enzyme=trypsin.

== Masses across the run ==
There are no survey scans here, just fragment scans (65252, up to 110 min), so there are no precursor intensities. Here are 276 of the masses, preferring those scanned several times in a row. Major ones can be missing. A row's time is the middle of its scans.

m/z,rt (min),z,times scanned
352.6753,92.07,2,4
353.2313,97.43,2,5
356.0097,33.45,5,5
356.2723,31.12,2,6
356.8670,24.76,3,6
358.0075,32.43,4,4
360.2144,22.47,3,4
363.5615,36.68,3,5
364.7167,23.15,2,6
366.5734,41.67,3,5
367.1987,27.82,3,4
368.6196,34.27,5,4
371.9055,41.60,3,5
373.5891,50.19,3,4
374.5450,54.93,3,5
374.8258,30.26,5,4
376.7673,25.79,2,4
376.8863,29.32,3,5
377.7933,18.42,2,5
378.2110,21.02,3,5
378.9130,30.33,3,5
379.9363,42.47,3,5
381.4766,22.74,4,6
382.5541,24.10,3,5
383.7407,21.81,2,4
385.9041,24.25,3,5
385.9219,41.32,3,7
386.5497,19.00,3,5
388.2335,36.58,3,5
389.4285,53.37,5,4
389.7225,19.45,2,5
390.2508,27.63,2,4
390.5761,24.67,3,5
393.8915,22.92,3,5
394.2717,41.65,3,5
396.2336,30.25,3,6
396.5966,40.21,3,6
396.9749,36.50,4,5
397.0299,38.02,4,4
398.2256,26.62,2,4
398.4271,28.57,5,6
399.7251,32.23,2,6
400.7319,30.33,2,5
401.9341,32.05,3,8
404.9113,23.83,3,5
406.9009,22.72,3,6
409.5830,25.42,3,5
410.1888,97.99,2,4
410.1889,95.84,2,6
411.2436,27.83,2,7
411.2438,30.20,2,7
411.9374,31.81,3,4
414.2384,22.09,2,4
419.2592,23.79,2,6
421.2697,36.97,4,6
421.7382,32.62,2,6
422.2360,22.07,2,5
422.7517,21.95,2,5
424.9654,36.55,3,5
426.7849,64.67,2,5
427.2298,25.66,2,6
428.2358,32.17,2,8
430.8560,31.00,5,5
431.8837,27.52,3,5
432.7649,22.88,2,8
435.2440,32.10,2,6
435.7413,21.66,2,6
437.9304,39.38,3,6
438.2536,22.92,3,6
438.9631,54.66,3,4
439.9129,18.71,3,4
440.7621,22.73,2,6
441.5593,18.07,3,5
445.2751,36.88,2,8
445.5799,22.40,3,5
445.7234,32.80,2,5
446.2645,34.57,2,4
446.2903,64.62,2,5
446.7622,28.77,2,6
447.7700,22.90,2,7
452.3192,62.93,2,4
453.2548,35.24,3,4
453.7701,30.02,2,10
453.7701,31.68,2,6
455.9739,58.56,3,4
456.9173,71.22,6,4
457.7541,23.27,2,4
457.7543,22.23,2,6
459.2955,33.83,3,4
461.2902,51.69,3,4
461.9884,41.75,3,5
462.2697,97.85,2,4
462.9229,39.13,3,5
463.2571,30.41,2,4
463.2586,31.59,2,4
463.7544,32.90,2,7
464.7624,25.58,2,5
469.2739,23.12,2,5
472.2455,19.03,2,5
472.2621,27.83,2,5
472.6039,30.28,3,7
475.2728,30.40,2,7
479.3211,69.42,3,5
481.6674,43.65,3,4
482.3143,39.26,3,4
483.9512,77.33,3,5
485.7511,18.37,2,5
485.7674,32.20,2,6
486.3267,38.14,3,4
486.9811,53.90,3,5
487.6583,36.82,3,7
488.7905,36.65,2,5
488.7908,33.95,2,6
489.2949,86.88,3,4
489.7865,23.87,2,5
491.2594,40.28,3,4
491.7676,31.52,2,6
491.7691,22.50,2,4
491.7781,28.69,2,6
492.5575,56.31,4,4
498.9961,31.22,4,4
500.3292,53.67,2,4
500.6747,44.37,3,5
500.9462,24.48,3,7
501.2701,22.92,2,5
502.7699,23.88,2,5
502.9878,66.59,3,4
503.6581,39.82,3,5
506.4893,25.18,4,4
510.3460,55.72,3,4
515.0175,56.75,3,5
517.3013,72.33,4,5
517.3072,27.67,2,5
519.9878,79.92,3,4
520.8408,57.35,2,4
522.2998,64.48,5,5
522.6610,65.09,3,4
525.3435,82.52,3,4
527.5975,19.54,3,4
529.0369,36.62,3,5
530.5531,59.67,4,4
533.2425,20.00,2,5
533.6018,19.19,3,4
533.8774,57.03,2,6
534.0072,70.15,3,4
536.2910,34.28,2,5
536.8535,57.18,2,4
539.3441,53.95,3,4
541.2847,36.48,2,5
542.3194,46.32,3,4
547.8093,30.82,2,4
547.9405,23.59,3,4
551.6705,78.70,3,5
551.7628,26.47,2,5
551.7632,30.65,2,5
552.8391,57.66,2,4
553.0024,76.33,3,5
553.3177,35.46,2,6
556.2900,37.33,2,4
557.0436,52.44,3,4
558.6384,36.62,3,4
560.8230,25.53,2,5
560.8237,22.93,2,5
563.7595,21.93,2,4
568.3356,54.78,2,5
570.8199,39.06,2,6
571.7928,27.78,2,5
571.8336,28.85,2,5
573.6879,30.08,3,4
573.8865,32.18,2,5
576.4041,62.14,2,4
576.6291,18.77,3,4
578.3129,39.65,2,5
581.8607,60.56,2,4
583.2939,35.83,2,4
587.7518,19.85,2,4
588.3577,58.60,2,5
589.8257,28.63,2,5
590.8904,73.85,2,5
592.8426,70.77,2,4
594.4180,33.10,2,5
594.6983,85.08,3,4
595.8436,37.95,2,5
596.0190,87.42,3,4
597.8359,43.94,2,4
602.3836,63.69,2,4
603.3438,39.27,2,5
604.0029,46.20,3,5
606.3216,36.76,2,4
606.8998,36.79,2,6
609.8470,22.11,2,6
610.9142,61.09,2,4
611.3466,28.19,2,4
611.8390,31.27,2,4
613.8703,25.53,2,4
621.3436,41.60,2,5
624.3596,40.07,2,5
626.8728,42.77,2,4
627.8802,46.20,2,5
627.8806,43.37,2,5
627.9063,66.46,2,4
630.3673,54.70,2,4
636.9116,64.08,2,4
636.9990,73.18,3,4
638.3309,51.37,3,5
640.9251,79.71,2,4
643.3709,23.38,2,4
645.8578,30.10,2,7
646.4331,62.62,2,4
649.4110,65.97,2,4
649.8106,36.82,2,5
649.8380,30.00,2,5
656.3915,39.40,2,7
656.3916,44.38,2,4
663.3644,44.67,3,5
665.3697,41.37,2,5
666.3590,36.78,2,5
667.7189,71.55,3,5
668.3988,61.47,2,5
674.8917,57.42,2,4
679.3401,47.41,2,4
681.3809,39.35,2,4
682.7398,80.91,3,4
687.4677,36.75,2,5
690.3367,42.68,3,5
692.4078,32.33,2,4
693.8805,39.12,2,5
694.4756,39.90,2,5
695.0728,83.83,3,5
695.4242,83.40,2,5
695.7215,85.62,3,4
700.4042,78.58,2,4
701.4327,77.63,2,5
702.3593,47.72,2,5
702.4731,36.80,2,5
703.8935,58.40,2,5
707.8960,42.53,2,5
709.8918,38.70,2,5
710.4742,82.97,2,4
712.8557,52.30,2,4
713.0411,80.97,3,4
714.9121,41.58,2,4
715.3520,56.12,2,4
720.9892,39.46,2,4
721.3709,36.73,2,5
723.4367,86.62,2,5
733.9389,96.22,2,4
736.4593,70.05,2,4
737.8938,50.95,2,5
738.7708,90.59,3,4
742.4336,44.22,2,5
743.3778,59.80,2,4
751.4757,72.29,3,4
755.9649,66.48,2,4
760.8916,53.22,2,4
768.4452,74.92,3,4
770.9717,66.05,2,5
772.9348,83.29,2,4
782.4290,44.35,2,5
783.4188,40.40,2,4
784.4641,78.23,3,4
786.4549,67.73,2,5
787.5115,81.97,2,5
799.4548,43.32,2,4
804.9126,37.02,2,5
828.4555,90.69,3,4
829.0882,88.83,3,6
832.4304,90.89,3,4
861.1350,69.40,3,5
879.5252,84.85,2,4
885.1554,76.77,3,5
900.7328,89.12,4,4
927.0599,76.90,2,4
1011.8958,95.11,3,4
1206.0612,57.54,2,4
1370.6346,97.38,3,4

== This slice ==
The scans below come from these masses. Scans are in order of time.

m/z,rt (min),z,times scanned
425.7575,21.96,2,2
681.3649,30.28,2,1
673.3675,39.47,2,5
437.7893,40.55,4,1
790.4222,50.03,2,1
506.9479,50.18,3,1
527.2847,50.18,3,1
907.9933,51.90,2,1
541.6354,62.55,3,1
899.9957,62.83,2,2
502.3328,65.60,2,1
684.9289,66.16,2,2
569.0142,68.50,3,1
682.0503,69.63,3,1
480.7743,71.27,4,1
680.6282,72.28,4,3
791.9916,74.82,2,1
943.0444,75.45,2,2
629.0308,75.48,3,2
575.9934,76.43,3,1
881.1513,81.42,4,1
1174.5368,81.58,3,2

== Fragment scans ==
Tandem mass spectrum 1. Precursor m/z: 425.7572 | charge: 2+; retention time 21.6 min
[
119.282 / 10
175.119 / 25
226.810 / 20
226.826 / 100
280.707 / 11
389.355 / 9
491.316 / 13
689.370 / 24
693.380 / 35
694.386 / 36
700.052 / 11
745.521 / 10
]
Hits: none found

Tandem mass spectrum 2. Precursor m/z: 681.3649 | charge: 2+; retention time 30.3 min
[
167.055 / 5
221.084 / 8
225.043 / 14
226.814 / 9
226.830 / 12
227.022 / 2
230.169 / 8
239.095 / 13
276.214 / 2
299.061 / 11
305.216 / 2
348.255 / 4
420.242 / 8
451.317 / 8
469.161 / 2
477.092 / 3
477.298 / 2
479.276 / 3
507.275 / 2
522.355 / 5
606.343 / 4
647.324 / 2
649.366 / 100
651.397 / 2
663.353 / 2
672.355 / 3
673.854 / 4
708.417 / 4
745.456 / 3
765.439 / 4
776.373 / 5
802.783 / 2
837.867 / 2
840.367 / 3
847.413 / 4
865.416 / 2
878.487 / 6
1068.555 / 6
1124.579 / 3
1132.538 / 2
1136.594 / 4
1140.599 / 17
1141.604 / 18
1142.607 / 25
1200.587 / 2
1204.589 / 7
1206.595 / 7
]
Hits:
  [+304.2071]-DSM[+15.9949]GEAK[+304.2071]: 0.90
Annotated peaks:
451.32 → y_1
522.36 → y_2
651.40 → y_3
708.42 → y_4
420.24 → b_1
507.28 → b_2
840.37 → b_5
878.49 → y_6-CH4SO
776.37 → b_5-CH4SO
847.41 → b_6-CH4SO
479.28 → a_2
649.37 → parent-CH4SO++
672.36 → parent-H2O++
305.22 → tag ion

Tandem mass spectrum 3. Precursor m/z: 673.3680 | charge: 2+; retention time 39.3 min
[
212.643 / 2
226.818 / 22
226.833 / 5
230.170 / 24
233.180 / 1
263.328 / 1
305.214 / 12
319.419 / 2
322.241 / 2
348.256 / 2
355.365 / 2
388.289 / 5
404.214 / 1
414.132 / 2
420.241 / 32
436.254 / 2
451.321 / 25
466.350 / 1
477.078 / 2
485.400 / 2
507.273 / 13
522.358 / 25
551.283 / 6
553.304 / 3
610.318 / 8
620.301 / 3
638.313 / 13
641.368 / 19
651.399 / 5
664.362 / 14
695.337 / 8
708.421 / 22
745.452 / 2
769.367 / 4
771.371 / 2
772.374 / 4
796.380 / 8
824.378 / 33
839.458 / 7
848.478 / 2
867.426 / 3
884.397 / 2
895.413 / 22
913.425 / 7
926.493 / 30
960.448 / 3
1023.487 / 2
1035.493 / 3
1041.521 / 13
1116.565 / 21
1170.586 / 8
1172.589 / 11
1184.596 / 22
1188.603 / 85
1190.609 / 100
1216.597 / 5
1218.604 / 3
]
Relative to scan 2, the neutral mass is about 15.99 Da lighter. Recurring here: scan 2's b_1, b_2, y_1, y_2, y_3 and y_4. Shifted by that mass: scan 2's b_5 to 824.38.
Hits:
  [+304.2071]-DSMGEAK[+304.2071]: 0.99
Annotated peaks:
451.32 → y_1
522.36 → y_2
651.40 → y_3
708.42 → y_4
839.46 → y_5
926.49 → y_6
420.24 → b_1
507.27 → b_2
638.31 → b_3
695.34 → b_4
824.38 → b_5
895.41 → b_6
620.30 → b_3-H2O
610.32 → a_3
796.38 → a_5
664.36 → parent-H2O++
305.21 → tag ion

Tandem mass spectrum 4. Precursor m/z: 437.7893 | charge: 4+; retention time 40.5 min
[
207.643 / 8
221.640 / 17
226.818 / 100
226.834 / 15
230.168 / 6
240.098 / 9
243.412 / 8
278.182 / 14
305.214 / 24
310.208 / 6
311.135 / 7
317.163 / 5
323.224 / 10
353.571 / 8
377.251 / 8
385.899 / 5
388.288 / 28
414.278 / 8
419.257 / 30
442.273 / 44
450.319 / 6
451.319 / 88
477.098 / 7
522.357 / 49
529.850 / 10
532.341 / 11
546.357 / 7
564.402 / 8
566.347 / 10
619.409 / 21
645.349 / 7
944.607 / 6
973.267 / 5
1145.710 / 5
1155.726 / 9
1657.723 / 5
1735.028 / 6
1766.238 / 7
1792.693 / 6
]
Hits:
  [+304.2071]-HLAK[+304.2071]APAK[+304.2071]: 0.99
Annotated peaks:
451.32 → y_1
522.36 → y_2
619.41 → y_3
310.21 → y_3++
442.27 → b_1
221.64 → b_1++
278.18 → b_2++
529.85 → b_4++
353.57 → b_4+++
377.25 → b_5+++
414.28 → a_1
305.21 → tag ion

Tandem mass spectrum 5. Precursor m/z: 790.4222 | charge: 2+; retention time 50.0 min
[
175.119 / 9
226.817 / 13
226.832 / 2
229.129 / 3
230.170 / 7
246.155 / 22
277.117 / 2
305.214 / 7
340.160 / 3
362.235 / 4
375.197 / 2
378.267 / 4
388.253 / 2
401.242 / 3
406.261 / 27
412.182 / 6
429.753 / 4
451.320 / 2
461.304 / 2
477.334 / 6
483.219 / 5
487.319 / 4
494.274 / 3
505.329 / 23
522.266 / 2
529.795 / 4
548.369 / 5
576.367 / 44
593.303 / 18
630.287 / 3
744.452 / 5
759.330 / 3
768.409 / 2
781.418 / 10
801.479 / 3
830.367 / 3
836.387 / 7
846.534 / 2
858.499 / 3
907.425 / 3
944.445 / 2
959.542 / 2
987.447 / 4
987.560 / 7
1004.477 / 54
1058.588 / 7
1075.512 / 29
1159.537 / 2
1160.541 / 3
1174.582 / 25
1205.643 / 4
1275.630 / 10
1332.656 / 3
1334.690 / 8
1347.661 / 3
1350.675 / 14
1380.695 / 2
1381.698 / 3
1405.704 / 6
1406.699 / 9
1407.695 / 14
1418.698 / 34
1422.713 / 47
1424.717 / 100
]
Hits:
  [+304.2071]-TVAPAGGEAFEAR: 0.99
Annotated peaks:
175.12 → y_1
246.16 → y_2
375.20 → y_3
522.27 → y_4
593.30 → y_5
836.39 → y_8
907.43 → y_9
1004.48 → y_10
1075.51 → y_11
1174.58 → y_12
406.26 → b_1
505.33 → b_2
576.37 → b_3
744.45 → b_5
801.48 → b_6
858.50 → b_7
1205.64 → b_10
1334.69 → b_11
229.13 → y_2-NH3
987.45 → y_10-NH3
487.32 → b_2-H2O
378.27 → a_1
477.33 → a_2
548.37 → a_3
781.42 → parent-H2O++
277.12 → int. FE
412.18 → int. PAGGE
483.22 → int. PAGGEA
305.21 → tag ion

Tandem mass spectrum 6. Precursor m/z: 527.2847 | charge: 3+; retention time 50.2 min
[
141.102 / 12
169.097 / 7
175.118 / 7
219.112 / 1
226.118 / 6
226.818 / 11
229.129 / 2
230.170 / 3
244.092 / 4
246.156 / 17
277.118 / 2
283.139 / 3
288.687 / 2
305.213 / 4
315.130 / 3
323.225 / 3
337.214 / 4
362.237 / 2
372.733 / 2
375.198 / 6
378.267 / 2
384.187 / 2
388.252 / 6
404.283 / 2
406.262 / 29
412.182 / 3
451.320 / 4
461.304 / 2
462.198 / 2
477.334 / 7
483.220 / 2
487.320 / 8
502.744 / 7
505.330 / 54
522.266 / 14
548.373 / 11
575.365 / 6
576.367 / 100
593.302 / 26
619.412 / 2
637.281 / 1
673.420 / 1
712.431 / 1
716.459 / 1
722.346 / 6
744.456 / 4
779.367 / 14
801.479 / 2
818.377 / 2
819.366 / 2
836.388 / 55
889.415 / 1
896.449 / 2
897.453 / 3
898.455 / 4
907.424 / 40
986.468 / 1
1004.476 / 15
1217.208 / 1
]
Same neutral mass as scan 5, at another charge and at about the same time. The peaks in common include scan 5's y_1, y_2, y_3, y_4, y_5, y_8, y_9 and y_10.
Hits:
  [+304.2071]-TVAPAGGEAFEAR: 0.99
Annotated peaks:
175.12 → y_1
246.16 → y_2
375.20 → y_3
522.27 → y_4
593.30 → y_5
722.35 → y_6
779.37 → y_7
836.39 → y_8
907.42 → y_9
1004.48 → y_10
502.74 → y_10++
406.26 → b_1
505.33 → b_2
576.37 → b_3
673.42 → b_4
744.46 → b_5
801.48 → b_6
229.13 → y_2-NH3
818.38 → y_8-H2O
819.37 → y_8-NH3
889.42 → y_9-H2O
986.47 → y_10-H2O
487.32 → b_2-H2O
378.27 → a_1
477.33 → a_2
548.37 → a_3
716.46 → a_5
141.10 → int. AP-CO
169.10 → int. AP
219.11 → int. AF
226.12 → int. PAG
244.09 → int. GGE
277.12 → int. FE
283.14 → int. PAGG
315.13 → int. AGGE
412.18 → int. PAGGE
483.22 → int. PAGGEA
305.21 → tag ion

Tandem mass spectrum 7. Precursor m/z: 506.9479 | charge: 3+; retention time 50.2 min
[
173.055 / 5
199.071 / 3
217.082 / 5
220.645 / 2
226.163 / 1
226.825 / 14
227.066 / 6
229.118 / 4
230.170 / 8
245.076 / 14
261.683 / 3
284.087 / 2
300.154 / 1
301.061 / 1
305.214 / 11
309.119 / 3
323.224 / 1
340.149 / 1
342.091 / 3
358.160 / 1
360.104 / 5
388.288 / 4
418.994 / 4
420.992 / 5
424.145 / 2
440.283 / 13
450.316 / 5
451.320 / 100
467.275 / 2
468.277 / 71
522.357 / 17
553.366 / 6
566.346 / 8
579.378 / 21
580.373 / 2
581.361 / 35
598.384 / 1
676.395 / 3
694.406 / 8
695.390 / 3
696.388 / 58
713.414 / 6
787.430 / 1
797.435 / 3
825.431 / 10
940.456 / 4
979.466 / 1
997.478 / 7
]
Hits:
  [+304.2071]-YIDEDGAK[+304.2071]: 0.99
Annotated peaks:
451.32 → y_1
226.16 → y_1++
522.36 → y_2
261.68 → y_2++
579.38 → y_3
694.41 → y_4
468.28 → b_1
581.36 → b_2
696.39 → b_3
825.43 → b_4
940.46 → b_5
997.48 → b_6
676.40 → y_4-H2O
979.47 → b_6-H2O
440.28 → a_1
553.37 → a_2
797.44 → a_4
173.06 → int. DG
217.08 → int. DE-CO
227.07 → int. DE-H2O
229.12 → int. ID
245.08 → int. DE
340.15 → int. IDE-H2O
342.09 → int. DED-H2O
358.16 → int. IDE
360.10 → int. DED
305.21 → tag ion

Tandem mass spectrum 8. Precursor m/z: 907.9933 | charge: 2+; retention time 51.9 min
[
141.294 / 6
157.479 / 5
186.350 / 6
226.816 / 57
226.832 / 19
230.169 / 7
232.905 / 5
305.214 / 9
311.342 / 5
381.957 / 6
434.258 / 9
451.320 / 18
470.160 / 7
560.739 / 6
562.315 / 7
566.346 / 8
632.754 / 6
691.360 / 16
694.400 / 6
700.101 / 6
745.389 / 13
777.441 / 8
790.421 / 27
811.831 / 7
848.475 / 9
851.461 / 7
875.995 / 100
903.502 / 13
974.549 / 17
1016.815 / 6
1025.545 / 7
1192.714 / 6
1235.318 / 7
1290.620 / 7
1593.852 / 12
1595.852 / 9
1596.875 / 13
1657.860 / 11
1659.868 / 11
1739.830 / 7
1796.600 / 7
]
Hits:
  [+304.2071]-EQEVLAM[+15.9949]GADK[+304.2071]: 0.99
Annotated peaks:
451.32 → y_1
566.35 → y_2
694.40 → y_4
1025.55 → y_7
434.26 → b_1
562.32 → b_2
691.36 → b_3
790.42 → b_4
903.50 → b_5
974.55 → b_6
777.44 → y_5-CH4SO
848.48 → y_6-CH4SO
876.00 → parent-CH4SO++
305.21 → tag ion

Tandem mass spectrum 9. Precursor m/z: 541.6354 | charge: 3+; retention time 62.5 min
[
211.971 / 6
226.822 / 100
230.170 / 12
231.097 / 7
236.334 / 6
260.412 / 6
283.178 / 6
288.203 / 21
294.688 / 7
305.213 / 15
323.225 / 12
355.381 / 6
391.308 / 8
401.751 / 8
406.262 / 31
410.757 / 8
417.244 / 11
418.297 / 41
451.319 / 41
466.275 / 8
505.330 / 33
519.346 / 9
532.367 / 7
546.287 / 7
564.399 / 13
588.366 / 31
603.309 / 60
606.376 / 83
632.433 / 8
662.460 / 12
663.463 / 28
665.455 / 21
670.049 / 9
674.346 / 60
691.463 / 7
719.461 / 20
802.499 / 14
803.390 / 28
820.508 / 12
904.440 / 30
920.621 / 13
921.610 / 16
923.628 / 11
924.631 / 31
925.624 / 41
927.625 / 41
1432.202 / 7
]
Hits:
  [+304.2071]-TVTLTEAGEELR: 0.99
Annotated peaks:
288.20 → y_2
417.24 → y_3
546.29 → y_4
603.31 → y_5
674.35 → y_6
803.39 → y_7
904.44 → y_8
406.26 → b_1
505.33 → b_2
606.38 → b_3
719.46 → b_4
820.51 → b_5
588.37 → b_3-H2O
802.50 → b_5-H2O
691.46 → a_4
231.10 → int. TE
305.21 → tag ion

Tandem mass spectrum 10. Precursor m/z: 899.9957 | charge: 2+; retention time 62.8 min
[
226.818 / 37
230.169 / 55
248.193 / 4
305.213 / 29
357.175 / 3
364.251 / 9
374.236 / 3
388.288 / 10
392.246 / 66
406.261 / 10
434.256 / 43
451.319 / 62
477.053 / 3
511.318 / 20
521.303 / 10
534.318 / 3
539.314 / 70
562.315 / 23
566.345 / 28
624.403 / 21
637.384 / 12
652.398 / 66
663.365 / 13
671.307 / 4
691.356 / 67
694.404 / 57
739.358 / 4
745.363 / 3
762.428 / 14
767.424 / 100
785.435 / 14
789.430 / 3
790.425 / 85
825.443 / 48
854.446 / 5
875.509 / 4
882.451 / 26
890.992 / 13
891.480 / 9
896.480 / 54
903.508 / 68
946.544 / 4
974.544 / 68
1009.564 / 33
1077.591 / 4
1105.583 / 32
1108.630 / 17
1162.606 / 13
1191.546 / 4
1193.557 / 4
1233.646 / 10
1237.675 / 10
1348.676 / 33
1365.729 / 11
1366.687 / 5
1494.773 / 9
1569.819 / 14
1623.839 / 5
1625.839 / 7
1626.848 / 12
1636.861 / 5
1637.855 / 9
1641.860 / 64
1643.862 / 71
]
Compared with scan 8, the neutral mass is about 16.00 Da lighter. Recurring here: scan 8's b_2, b_3, b_4, b_5, b_6, y_1, y_2 and y_4. Shifted by that mass: scan 8's y_7 to 1009.56.
Hits:
  [+304.2071]-EQEVLAMGADK[+304.2071]: 0.99
Annotated peaks:
451.32 → y_1
566.35 → y_2
637.38 → y_3
694.40 → y_4
825.44 → y_5
896.48 → y_6
1009.56 → y_7
1108.63 → y_8
1237.68 → y_9
1365.73 → y_10
434.26 → b_1
562.32 → b_2
691.36 → b_3
790.43 → b_4
903.51 → b_5
974.54 → b_6
1105.58 → b_7
1162.61 → b_8
1233.65 → b_9
1348.68 → b_10
406.26 → a_1
534.32 → a_2
663.37 → a_3
762.43 → a_4
875.51 → a_5
946.54 → a_6
1077.59 → a_7
890.99 → parent-H2O++
891.48 → parent-NH3++
357.18 → int. QEV
305.21 → tag ion

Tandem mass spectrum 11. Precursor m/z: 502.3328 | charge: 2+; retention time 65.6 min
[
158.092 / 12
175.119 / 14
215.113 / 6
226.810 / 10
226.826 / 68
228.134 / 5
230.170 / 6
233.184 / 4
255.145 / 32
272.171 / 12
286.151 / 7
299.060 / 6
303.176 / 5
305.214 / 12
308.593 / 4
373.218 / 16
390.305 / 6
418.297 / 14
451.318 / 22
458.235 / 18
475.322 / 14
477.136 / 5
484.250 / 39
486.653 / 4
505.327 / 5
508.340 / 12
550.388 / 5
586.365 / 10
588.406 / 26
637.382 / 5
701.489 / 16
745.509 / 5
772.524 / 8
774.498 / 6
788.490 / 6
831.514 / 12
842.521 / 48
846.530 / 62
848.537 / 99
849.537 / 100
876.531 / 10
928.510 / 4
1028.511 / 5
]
Hits:
  [+304.2071]-IGLLAGR: 0.98
Annotated peaks:
175.12 → y_1
303.18 → y_3
586.37 → y_6
418.30 → b_1
475.32 → b_2
588.41 → b_3
701.49 → b_4
772.52 → b_5
158.09 → y_1-NH3
215.11 → y_2-NH3
286.15 → y_3-NH3
390.31 → a_1
305.21 → tag ion

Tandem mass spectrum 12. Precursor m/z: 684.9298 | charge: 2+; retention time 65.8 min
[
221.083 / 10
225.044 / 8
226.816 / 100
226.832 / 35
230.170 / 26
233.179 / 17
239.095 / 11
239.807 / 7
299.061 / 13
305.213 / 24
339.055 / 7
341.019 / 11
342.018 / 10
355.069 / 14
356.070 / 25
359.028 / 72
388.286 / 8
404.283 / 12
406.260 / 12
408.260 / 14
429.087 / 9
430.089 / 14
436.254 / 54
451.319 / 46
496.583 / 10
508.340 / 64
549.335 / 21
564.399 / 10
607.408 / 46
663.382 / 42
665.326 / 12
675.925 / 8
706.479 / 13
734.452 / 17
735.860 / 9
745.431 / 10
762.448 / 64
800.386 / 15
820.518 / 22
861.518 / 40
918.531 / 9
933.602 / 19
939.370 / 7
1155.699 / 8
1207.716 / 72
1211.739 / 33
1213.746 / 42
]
Hits:
  [+304.2071]-MINVVGK[+304.2071]: 0.99
Annotated peaks:
451.32 → y_1
508.34 → y_2
607.41 → y_3
706.48 → y_4
820.52 → y_5
933.60 → y_6
436.25 → b_1
549.34 → b_2
663.38 → b_3
762.45 → b_4
861.52 → b_5
918.53 → b_6
408.26 → a_1
734.45 → a_4
675.93 → parent-H2O++
305.21 → tag ion

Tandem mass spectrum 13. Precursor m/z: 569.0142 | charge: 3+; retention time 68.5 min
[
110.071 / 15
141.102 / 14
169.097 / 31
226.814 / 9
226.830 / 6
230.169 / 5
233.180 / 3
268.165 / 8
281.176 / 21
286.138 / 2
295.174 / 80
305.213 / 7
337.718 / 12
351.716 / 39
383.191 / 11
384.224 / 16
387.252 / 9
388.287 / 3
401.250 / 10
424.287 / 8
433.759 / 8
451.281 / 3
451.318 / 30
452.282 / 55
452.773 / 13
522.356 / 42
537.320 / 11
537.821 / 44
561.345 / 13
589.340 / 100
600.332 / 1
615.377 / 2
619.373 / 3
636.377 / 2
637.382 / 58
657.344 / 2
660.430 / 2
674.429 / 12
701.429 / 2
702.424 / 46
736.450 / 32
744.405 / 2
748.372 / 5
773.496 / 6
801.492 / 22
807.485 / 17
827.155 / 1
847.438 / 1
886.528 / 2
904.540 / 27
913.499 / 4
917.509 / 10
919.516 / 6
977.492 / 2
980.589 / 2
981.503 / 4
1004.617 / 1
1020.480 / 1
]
Hits:
  [+304.2071]-FHLVPAVDAK[+304.2071]: 0.99
Annotated peaks:
451.32 → y_1
522.36 → y_2
637.38 → y_3
736.45 → y_4
807.49 → y_5
904.54 → y_6
452.77 → y_6++
452.28 → b_1
589.34 → b_2
295.17 → b_2++
702.42 → b_3
351.72 → b_3++
801.49 → b_4
401.25 → b_4++
619.37 → y_3-H2O
886.53 → y_6-H2O
424.29 → a_1
561.35 → a_2
674.43 → a_3
773.50 → a_4
141.10 → int. PA-CO
169.10 → int. PA
268.17 → int. VPA
286.14 → int. AVD
383.19 → int. PAVD
110.07 → imm H
305.21 → tag ion

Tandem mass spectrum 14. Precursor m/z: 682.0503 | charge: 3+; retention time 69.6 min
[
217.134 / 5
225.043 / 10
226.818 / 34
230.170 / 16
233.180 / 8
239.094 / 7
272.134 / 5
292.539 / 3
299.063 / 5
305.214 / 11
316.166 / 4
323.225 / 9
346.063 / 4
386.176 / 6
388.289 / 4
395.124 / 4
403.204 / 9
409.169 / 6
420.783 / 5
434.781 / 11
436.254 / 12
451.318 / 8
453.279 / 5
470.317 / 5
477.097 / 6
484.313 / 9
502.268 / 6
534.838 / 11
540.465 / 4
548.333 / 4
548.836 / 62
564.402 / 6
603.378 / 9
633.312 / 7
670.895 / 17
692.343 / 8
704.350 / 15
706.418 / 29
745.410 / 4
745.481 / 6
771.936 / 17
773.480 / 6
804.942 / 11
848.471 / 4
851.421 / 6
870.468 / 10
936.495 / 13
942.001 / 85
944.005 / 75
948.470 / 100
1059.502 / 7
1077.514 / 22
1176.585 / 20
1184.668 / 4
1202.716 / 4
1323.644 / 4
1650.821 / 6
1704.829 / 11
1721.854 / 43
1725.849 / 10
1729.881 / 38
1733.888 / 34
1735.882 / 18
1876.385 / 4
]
Hits:
  [+304.2071]-MK[+304.2071]VEPFAMVNNR: 0.99
Annotated peaks:
403.20 → y_3
502.27 → y_4
633.31 → y_5
704.35 → y_6
851.42 → y_7
948.47 → y_8
1077.51 → y_9
1176.59 → y_10
804.94 → y_11++
436.25 → b_1
434.78 → b_2++
484.31 → b_3++
548.84 → b_4++
670.90 → b_6++
706.42 → b_7++
771.94 → b_8++
272.13 → y_2-NH3
386.18 → y_3-NH3
1059.50 → y_9-H2O
316.17 → int. PFA
305.21 → tag ion

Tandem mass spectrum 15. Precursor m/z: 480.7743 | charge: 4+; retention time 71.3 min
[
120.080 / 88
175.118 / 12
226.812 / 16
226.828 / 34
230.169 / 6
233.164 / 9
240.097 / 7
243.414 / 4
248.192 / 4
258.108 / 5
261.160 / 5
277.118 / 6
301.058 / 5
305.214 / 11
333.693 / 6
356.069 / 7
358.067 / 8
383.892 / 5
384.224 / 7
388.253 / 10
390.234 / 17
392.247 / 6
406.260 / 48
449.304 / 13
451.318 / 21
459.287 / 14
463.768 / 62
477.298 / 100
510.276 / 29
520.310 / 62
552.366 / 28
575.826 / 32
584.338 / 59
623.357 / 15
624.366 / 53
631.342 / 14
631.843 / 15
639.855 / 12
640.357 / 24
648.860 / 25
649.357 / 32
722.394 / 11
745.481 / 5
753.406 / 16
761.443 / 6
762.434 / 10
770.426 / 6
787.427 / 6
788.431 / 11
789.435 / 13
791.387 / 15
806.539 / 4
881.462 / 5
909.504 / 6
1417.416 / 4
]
Hits:
  [+304.2071]-TAFEQLFIRPHTR: 0.99
Annotated peaks:
175.12 → y_1
510.28 → y_4
333.69 → y_5++
390.23 → y_6++
463.77 → y_7++
520.31 → y_8++
584.34 → y_9++
648.86 → y_10++
722.39 → y_11++
406.26 → b_1
477.30 → b_2
624.37 → b_3
753.41 → b_4
881.46 → b_5
761.44 → y_6-H2O
762.43 → y_6-NH3
909.50 → y_7-NH3
575.83 → y_9-NH3++
639.86 → y_10-H2O++
459.29 → b_2-H2O
449.30 → a_2
233.16 → int. LF-CO
240.10 → int. EQ-H2O
258.11 → int. EQ
261.16 → int. LF
277.12 → int. FE
120.08 → imm F
305.21 → tag ion
649.36 → y_10++ isotope

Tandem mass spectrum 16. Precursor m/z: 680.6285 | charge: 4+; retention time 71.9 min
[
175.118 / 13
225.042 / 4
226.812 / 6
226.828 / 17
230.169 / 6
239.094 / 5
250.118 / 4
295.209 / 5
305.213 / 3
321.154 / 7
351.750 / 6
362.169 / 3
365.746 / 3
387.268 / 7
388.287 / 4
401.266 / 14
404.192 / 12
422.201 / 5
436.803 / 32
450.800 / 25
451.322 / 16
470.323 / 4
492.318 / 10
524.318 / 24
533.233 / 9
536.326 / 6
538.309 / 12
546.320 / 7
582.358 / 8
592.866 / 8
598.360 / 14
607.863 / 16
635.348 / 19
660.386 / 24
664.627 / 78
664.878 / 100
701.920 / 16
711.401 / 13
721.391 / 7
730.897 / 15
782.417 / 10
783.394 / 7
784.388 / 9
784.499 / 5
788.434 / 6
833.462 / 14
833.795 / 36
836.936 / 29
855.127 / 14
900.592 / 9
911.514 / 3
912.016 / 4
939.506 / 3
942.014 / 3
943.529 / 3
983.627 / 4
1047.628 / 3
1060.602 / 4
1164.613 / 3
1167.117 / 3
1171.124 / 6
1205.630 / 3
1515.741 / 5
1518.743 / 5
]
Hits:
  [+304.2071]-RGVLAVM[+15.9949]PDMDK[+304.2071]FPYTVR: 0.99
Annotated peaks:
175.12 → y_1
635.35 → y_5
782.42 → y_6
607.86 → y_7++
730.90 → y_9++
836.94 → y_11++
365.75 → b_4++
401.27 → b_5++
900.59 → b_6
450.80 → b_6++
1047.63 → b_7
524.32 → b_7++
784.50 → b_5-NH3
983.63 → b_7-CH4SO
1164.61 → b_15-NH3++
664.63 → parent-CH4SO++++
362.17 → int. PYT
305.21 → tag ion
664.88 → parent-CH4SO++++ isotope

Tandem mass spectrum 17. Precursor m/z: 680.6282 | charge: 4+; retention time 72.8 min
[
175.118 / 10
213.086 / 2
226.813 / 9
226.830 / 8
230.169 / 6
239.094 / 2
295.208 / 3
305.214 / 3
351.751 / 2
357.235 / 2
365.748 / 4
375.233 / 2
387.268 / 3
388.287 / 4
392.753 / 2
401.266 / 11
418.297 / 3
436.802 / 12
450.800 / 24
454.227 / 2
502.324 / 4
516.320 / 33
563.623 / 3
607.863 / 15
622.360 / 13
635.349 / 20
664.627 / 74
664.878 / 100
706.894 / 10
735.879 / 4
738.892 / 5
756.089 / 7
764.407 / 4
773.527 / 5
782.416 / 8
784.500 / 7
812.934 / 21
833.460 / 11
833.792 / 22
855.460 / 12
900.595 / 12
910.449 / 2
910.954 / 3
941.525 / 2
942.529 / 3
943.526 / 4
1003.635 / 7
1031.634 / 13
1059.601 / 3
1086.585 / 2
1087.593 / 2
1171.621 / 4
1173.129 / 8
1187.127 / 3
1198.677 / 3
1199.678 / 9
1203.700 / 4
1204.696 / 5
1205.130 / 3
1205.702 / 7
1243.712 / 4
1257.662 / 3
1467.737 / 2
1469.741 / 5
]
Same precursor as scan 16. A modification may sit on another residue here, which would move the fragments between the two sites. Recurring here: that scan's b_4++, b_5++, b_6, b_6++, y_1, y_5, y_6 and y_7++.
Hits:
  [+304.2071]-RGVLAVMPDM[+15.9949]DK[+304.2071]FPYTVR: 0.99
Annotated peaks:
175.12 → y_1
375.23 → y_3
635.35 → y_5
782.42 → y_6
607.86 → y_7++
738.89 → y_9++
563.62 → y_11+++
910.45 → y_12++
365.75 → b_4++
401.27 → b_5++
900.60 → b_6
450.80 → b_6++
1031.63 → b_7
516.32 → b_7++
1243.71 → b_9
622.36 → b_9++
1173.13 → b_15++
764.41 → y_6-H2O
706.89 → y_9-CH4SO++
357.24 → b_4-NH3++
784.50 → b_5-NH3
392.75 → b_5-NH3++
1003.64 → a_7
664.63 → parent-CH4SO++++
305.21 → tag ion
664.88 → parent-CH4SO++++ isotope
910.95 → y_12++ isotope

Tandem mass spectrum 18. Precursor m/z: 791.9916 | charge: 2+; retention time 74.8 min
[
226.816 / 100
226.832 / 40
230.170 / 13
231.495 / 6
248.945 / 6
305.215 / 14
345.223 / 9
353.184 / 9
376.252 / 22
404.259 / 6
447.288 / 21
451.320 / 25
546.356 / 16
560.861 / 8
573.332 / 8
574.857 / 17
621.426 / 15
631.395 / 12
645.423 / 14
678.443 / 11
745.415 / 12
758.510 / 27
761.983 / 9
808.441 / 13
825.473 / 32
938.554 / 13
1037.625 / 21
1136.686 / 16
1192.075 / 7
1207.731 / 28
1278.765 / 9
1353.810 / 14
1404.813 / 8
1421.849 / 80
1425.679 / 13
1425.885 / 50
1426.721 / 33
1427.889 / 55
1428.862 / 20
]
Hits:
  [+304.2071]-AAVVLPHGVLFR: 0.99
Annotated peaks:
825.47 → y_7
938.55 → y_8
1037.63 → y_9
1136.69 → y_10
1207.73 → y_11
376.25 → b_1
447.29 → b_2
546.36 → b_3
645.42 → b_4
758.51 → b_5
574.86 → b_9++
631.40 → b_10++
808.44 → y_7-NH3
305.22 → tag ion

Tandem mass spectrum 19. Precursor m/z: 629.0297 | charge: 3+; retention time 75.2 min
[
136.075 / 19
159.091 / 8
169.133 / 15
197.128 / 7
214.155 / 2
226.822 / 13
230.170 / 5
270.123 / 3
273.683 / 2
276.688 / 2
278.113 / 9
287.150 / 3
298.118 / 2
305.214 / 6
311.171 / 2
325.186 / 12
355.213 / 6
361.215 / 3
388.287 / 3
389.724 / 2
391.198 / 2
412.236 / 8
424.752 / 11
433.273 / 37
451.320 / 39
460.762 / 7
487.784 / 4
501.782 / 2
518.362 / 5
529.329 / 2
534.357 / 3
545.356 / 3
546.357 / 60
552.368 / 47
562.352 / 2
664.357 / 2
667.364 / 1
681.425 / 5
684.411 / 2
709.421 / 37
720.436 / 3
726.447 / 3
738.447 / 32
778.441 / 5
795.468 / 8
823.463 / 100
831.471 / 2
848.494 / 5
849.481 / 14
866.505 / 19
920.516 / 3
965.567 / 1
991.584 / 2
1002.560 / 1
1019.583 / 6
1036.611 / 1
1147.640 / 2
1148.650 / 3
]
Hits:
  [+304.2071]-QLYNPVQWTK[+304.2071]: 0.99
Annotated peaks:
451.32 → y_1
552.37 → y_2
276.69 → y_2++
738.45 → y_3
866.51 → y_4
965.57 → y_5
433.27 → b_1
546.36 → b_2
709.42 → b_3
823.46 → b_4
920.52 → b_5
1019.58 → b_6
1147.64 → b_7
534.36 → y_2-H2O
720.44 → y_3-H2O
361.22 → y_3-NH3++
848.49 → y_4-H2O
849.48 → y_4-NH3
424.75 → y_4-H2O++
529.33 → b_2-NH3
1002.56 → b_6-NH3
518.36 → a_2
681.43 → a_3
795.47 → a_4
991.58 → a_6
169.13 → int. PV-CO
197.13 → int. PV
278.11 → int. YN
311.17 → int. NPV
325.19 → int. PVQ
391.20 → int. LYN
136.08 → imm Y
159.09 → imm W
305.21 → tag ion
1148.65 → b_7 isotope

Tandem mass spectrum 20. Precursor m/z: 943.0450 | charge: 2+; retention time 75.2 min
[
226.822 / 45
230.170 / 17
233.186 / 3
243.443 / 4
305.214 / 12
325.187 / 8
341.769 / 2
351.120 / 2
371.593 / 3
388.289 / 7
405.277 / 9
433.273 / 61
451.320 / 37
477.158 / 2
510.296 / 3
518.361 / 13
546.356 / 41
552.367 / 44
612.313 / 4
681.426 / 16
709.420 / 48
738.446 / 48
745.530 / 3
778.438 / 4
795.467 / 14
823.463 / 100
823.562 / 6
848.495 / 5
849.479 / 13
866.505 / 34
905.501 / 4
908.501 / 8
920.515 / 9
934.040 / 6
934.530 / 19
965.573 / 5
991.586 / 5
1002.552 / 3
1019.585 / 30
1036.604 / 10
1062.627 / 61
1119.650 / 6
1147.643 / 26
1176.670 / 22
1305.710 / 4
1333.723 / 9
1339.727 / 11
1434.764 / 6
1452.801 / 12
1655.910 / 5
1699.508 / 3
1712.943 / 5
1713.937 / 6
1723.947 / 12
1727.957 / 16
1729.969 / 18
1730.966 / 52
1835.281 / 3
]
Same neutral mass as scan 19, in a different charge state and at about the same time. The peaks in common include that scan's b_5, b_6, b_7, y_1, y_2, y_3, y_4 and y_5.
Hits:
  [+304.2071]-QLYNPVQWTK[+304.2071]: 0.99
Annotated peaks:
451.32 → y_1
552.37 → y_2
738.45 → y_3
866.51 → y_4
965.57 → y_5
1062.63 → y_6
1176.67 → y_7
1339.73 → y_8
433.27 → b_1
546.36 → b_2
709.42 → b_3
823.46 → b_4
920.52 → b_5
1019.59 → b_6
1147.64 → b_7
1333.72 → b_8
1434.76 → b_9
848.50 → y_4-H2O
849.48 → y_4-NH3
1002.55 → b_6-NH3
405.28 → a_1
518.36 → a_2
681.43 → a_3
795.47 → a_4
991.59 → a_6
1119.65 → a_7
934.04 → parent-H2O++
934.53 → parent-NH3++
325.19 → int. PVQ
612.31 → int. PVQWT
305.21 → tag ion

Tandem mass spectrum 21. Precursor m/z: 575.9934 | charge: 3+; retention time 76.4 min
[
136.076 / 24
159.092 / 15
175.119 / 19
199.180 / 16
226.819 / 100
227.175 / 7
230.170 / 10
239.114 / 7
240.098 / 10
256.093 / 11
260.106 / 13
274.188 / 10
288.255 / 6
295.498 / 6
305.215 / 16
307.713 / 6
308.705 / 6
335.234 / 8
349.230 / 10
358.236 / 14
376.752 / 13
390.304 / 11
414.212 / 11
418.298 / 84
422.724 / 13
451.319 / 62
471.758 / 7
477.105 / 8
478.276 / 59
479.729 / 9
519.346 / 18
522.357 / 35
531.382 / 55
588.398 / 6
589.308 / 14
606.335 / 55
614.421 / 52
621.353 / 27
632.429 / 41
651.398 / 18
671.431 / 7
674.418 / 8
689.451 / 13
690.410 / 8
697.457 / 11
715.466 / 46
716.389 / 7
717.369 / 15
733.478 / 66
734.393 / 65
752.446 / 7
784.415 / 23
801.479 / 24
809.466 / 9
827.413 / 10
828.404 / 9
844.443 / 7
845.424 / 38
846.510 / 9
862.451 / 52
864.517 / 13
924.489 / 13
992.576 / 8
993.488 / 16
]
Hits:
  [+304.2071]-LLTTMQQQGFVR: 0.99
Annotated peaks:
175.12 → y_1
274.19 → y_2
478.28 → y_4
606.34 → y_5
734.39 → y_6
862.45 → y_7
993.49 → y_8
418.30 → b_1
531.38 → b_2
632.43 → b_3
733.48 → b_4
864.52 → b_5
992.58 → b_6
589.31 → y_5-NH3
717.37 → y_6-NH3
845.42 → y_7-NH3
614.42 → b_3-H2O
715.47 → b_4-H2O
846.51 → b_5-H2O
390.30 → a_1
260.11 → int. MQ
305.22 → tag ion

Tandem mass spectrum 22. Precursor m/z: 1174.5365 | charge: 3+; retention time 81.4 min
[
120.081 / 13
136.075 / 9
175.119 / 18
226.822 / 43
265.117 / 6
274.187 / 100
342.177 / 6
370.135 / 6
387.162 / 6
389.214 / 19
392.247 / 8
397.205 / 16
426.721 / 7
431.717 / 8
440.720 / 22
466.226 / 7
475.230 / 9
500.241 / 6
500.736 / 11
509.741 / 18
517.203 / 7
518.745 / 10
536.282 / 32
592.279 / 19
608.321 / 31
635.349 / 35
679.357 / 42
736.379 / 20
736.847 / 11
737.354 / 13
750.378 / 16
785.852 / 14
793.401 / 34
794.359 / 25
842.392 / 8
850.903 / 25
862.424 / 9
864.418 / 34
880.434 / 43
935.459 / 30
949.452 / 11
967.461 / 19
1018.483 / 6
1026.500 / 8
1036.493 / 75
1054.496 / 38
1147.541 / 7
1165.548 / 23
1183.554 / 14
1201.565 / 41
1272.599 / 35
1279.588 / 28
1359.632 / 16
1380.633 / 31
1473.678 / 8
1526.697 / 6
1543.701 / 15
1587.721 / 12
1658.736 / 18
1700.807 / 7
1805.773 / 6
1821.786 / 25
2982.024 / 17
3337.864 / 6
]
Hits:
  [+304.2071]-SSEAGGSSSFASNNIYDYTNETANDVFDVR: 0.99
Annotated peaks:
175.12 → y_1
274.19 → y_2
389.21 → y_3
536.28 → y_4
635.35 → y_5
750.38 → y_6
864.42 → y_7
935.46 → y_8
1165.55 → y_10
1279.59 → y_11
1380.63 → y_12
1543.70 → y_13
1658.74 → y_14
1821.79 → y_15
392.25 → b_1
608.32 → b_3
679.36 → b_4
736.38 → b_5
793.40 → b_6
880.43 → b_7
967.46 → b_8
1054.50 → b_9
1201.57 → b_10
1272.60 → b_11
1359.63 → b_12
1473.68 → b_13
1587.72 → b_14
1700.81 → b_15
1147.54 → y_10-H2O
862.42 → b_7-H2O
949.45 → b_8-H2O
1183.55 → b_10-H2O
1026.50 → a_9
265.12 → int. YT
342.18 → int. NNI
387.16 → int. ASNN
120.08 → imm F
136.08 → imm Y

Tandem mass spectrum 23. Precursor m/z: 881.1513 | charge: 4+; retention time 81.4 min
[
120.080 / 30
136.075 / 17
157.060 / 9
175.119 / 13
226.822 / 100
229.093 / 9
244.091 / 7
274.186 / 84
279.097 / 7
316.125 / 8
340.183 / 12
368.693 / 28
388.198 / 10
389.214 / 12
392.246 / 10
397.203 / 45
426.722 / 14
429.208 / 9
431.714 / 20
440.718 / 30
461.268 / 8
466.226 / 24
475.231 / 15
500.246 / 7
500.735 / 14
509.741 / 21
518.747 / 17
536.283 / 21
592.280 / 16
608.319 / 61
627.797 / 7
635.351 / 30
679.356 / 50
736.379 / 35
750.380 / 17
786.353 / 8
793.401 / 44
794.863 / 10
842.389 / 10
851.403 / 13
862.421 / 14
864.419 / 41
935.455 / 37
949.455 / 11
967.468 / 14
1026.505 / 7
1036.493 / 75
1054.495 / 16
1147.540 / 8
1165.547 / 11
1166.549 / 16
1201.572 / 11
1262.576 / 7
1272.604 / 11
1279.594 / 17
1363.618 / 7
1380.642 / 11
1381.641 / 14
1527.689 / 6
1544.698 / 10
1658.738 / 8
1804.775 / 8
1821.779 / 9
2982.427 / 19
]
Same neutral mass as scan 22, in a different charge state and at about the same time. The peaks in common include scan 22's y_6, y_7, y_8, y_10, y_11, y_12, y_14 and y_15.
Hits:
  [+304.2071]-SSEAGGSSSFASNNIYDYTNETANDVFDVR: 0.99
Annotated peaks:
175.12 → y_1
274.19 → y_2
389.21 → y_3
536.28 → y_4
635.35 → y_5
750.38 → y_6
864.42 → y_7
935.46 → y_8
1036.49 → y_9
1165.55 → y_10
1279.59 → y_11
1380.64 → y_12
1658.74 → y_14
1821.78 → y_15
392.25 → b_1
608.32 → b_3
679.36 → b_4
736.38 → b_5
793.40 → b_6
967.47 → b_8
1054.50 → b_9
1201.57 → b_10
1272.60 → b_11
1147.54 → y_10-H2O
1262.58 → y_11-NH3
1363.62 → y_12-NH3
1804.78 → y_15-NH3
461.27 → b_2-H2O
862.42 → b_7-H2O
949.46 → b_8-H2O
1026.51 → a_9
229.09 → int. NN
244.09 → int. NE
279.10 → int. YD
316.13 → int. SNN
429.21 → int. SNNI
120.08 → imm F
136.08 → imm Y
1381.64 → y_12 isotope

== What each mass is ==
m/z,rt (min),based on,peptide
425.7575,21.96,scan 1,not assigned
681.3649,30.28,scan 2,[+304.2071]-DSM[+15.9949]GEAK[+304.2071]
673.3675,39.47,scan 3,[+304.2071]-DSMGEAK[+304.2071]
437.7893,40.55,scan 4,[+304.2071]-HLAK[+304.2071]APAK[+304.2071]
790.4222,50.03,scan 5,[+304.2071]-TVAPAGGEAFEAR
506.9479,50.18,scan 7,[+304.2071]-YIDEDGAK[+304.2071]
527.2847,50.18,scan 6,[+304.2071]-TVAPAGGEAFEAR
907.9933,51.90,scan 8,[+304.2071]-EQEVLAM[+15.9949]GADK[+304.2071]
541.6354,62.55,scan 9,[+304.2071]-TVTLTEAGEELR
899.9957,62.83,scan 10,[+304.2071]-EQEVLAMGADK[+304.2071]
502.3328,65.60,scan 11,[+304.2071]-IGLLAGR
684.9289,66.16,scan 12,[+304.2071]-MINVVGK[+304.2071]
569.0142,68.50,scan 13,[+304.2071]-FHLVPAVDAK[+304.2071]
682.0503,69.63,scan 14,[+304.2071]-MK[+304.2071]VEPFAMVNNR
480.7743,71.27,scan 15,[+304.2071]-TAFEQLFIRPHTR
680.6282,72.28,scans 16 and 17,[+304.2071]-RGVLAVMPDM[+15.9949]DK[+304.2071]FPYTVR
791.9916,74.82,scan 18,[+304.2071]-AAVVLPHGVLFR
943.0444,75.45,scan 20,[+304.2071]-QLYNPVQWTK[+304.2071]
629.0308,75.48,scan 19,[+304.2071]-QLYNPVQWTK[+304.2071]
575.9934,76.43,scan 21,[+304.2071]-LLTTMQQQGFVR
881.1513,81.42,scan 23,[+304.2071]-SSEAGGSSSFASNNIYDYTNETANDVFDVR
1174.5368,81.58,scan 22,[+304.2071]-SSEAGGSSSFASNNIYDYTNETANDVFDVR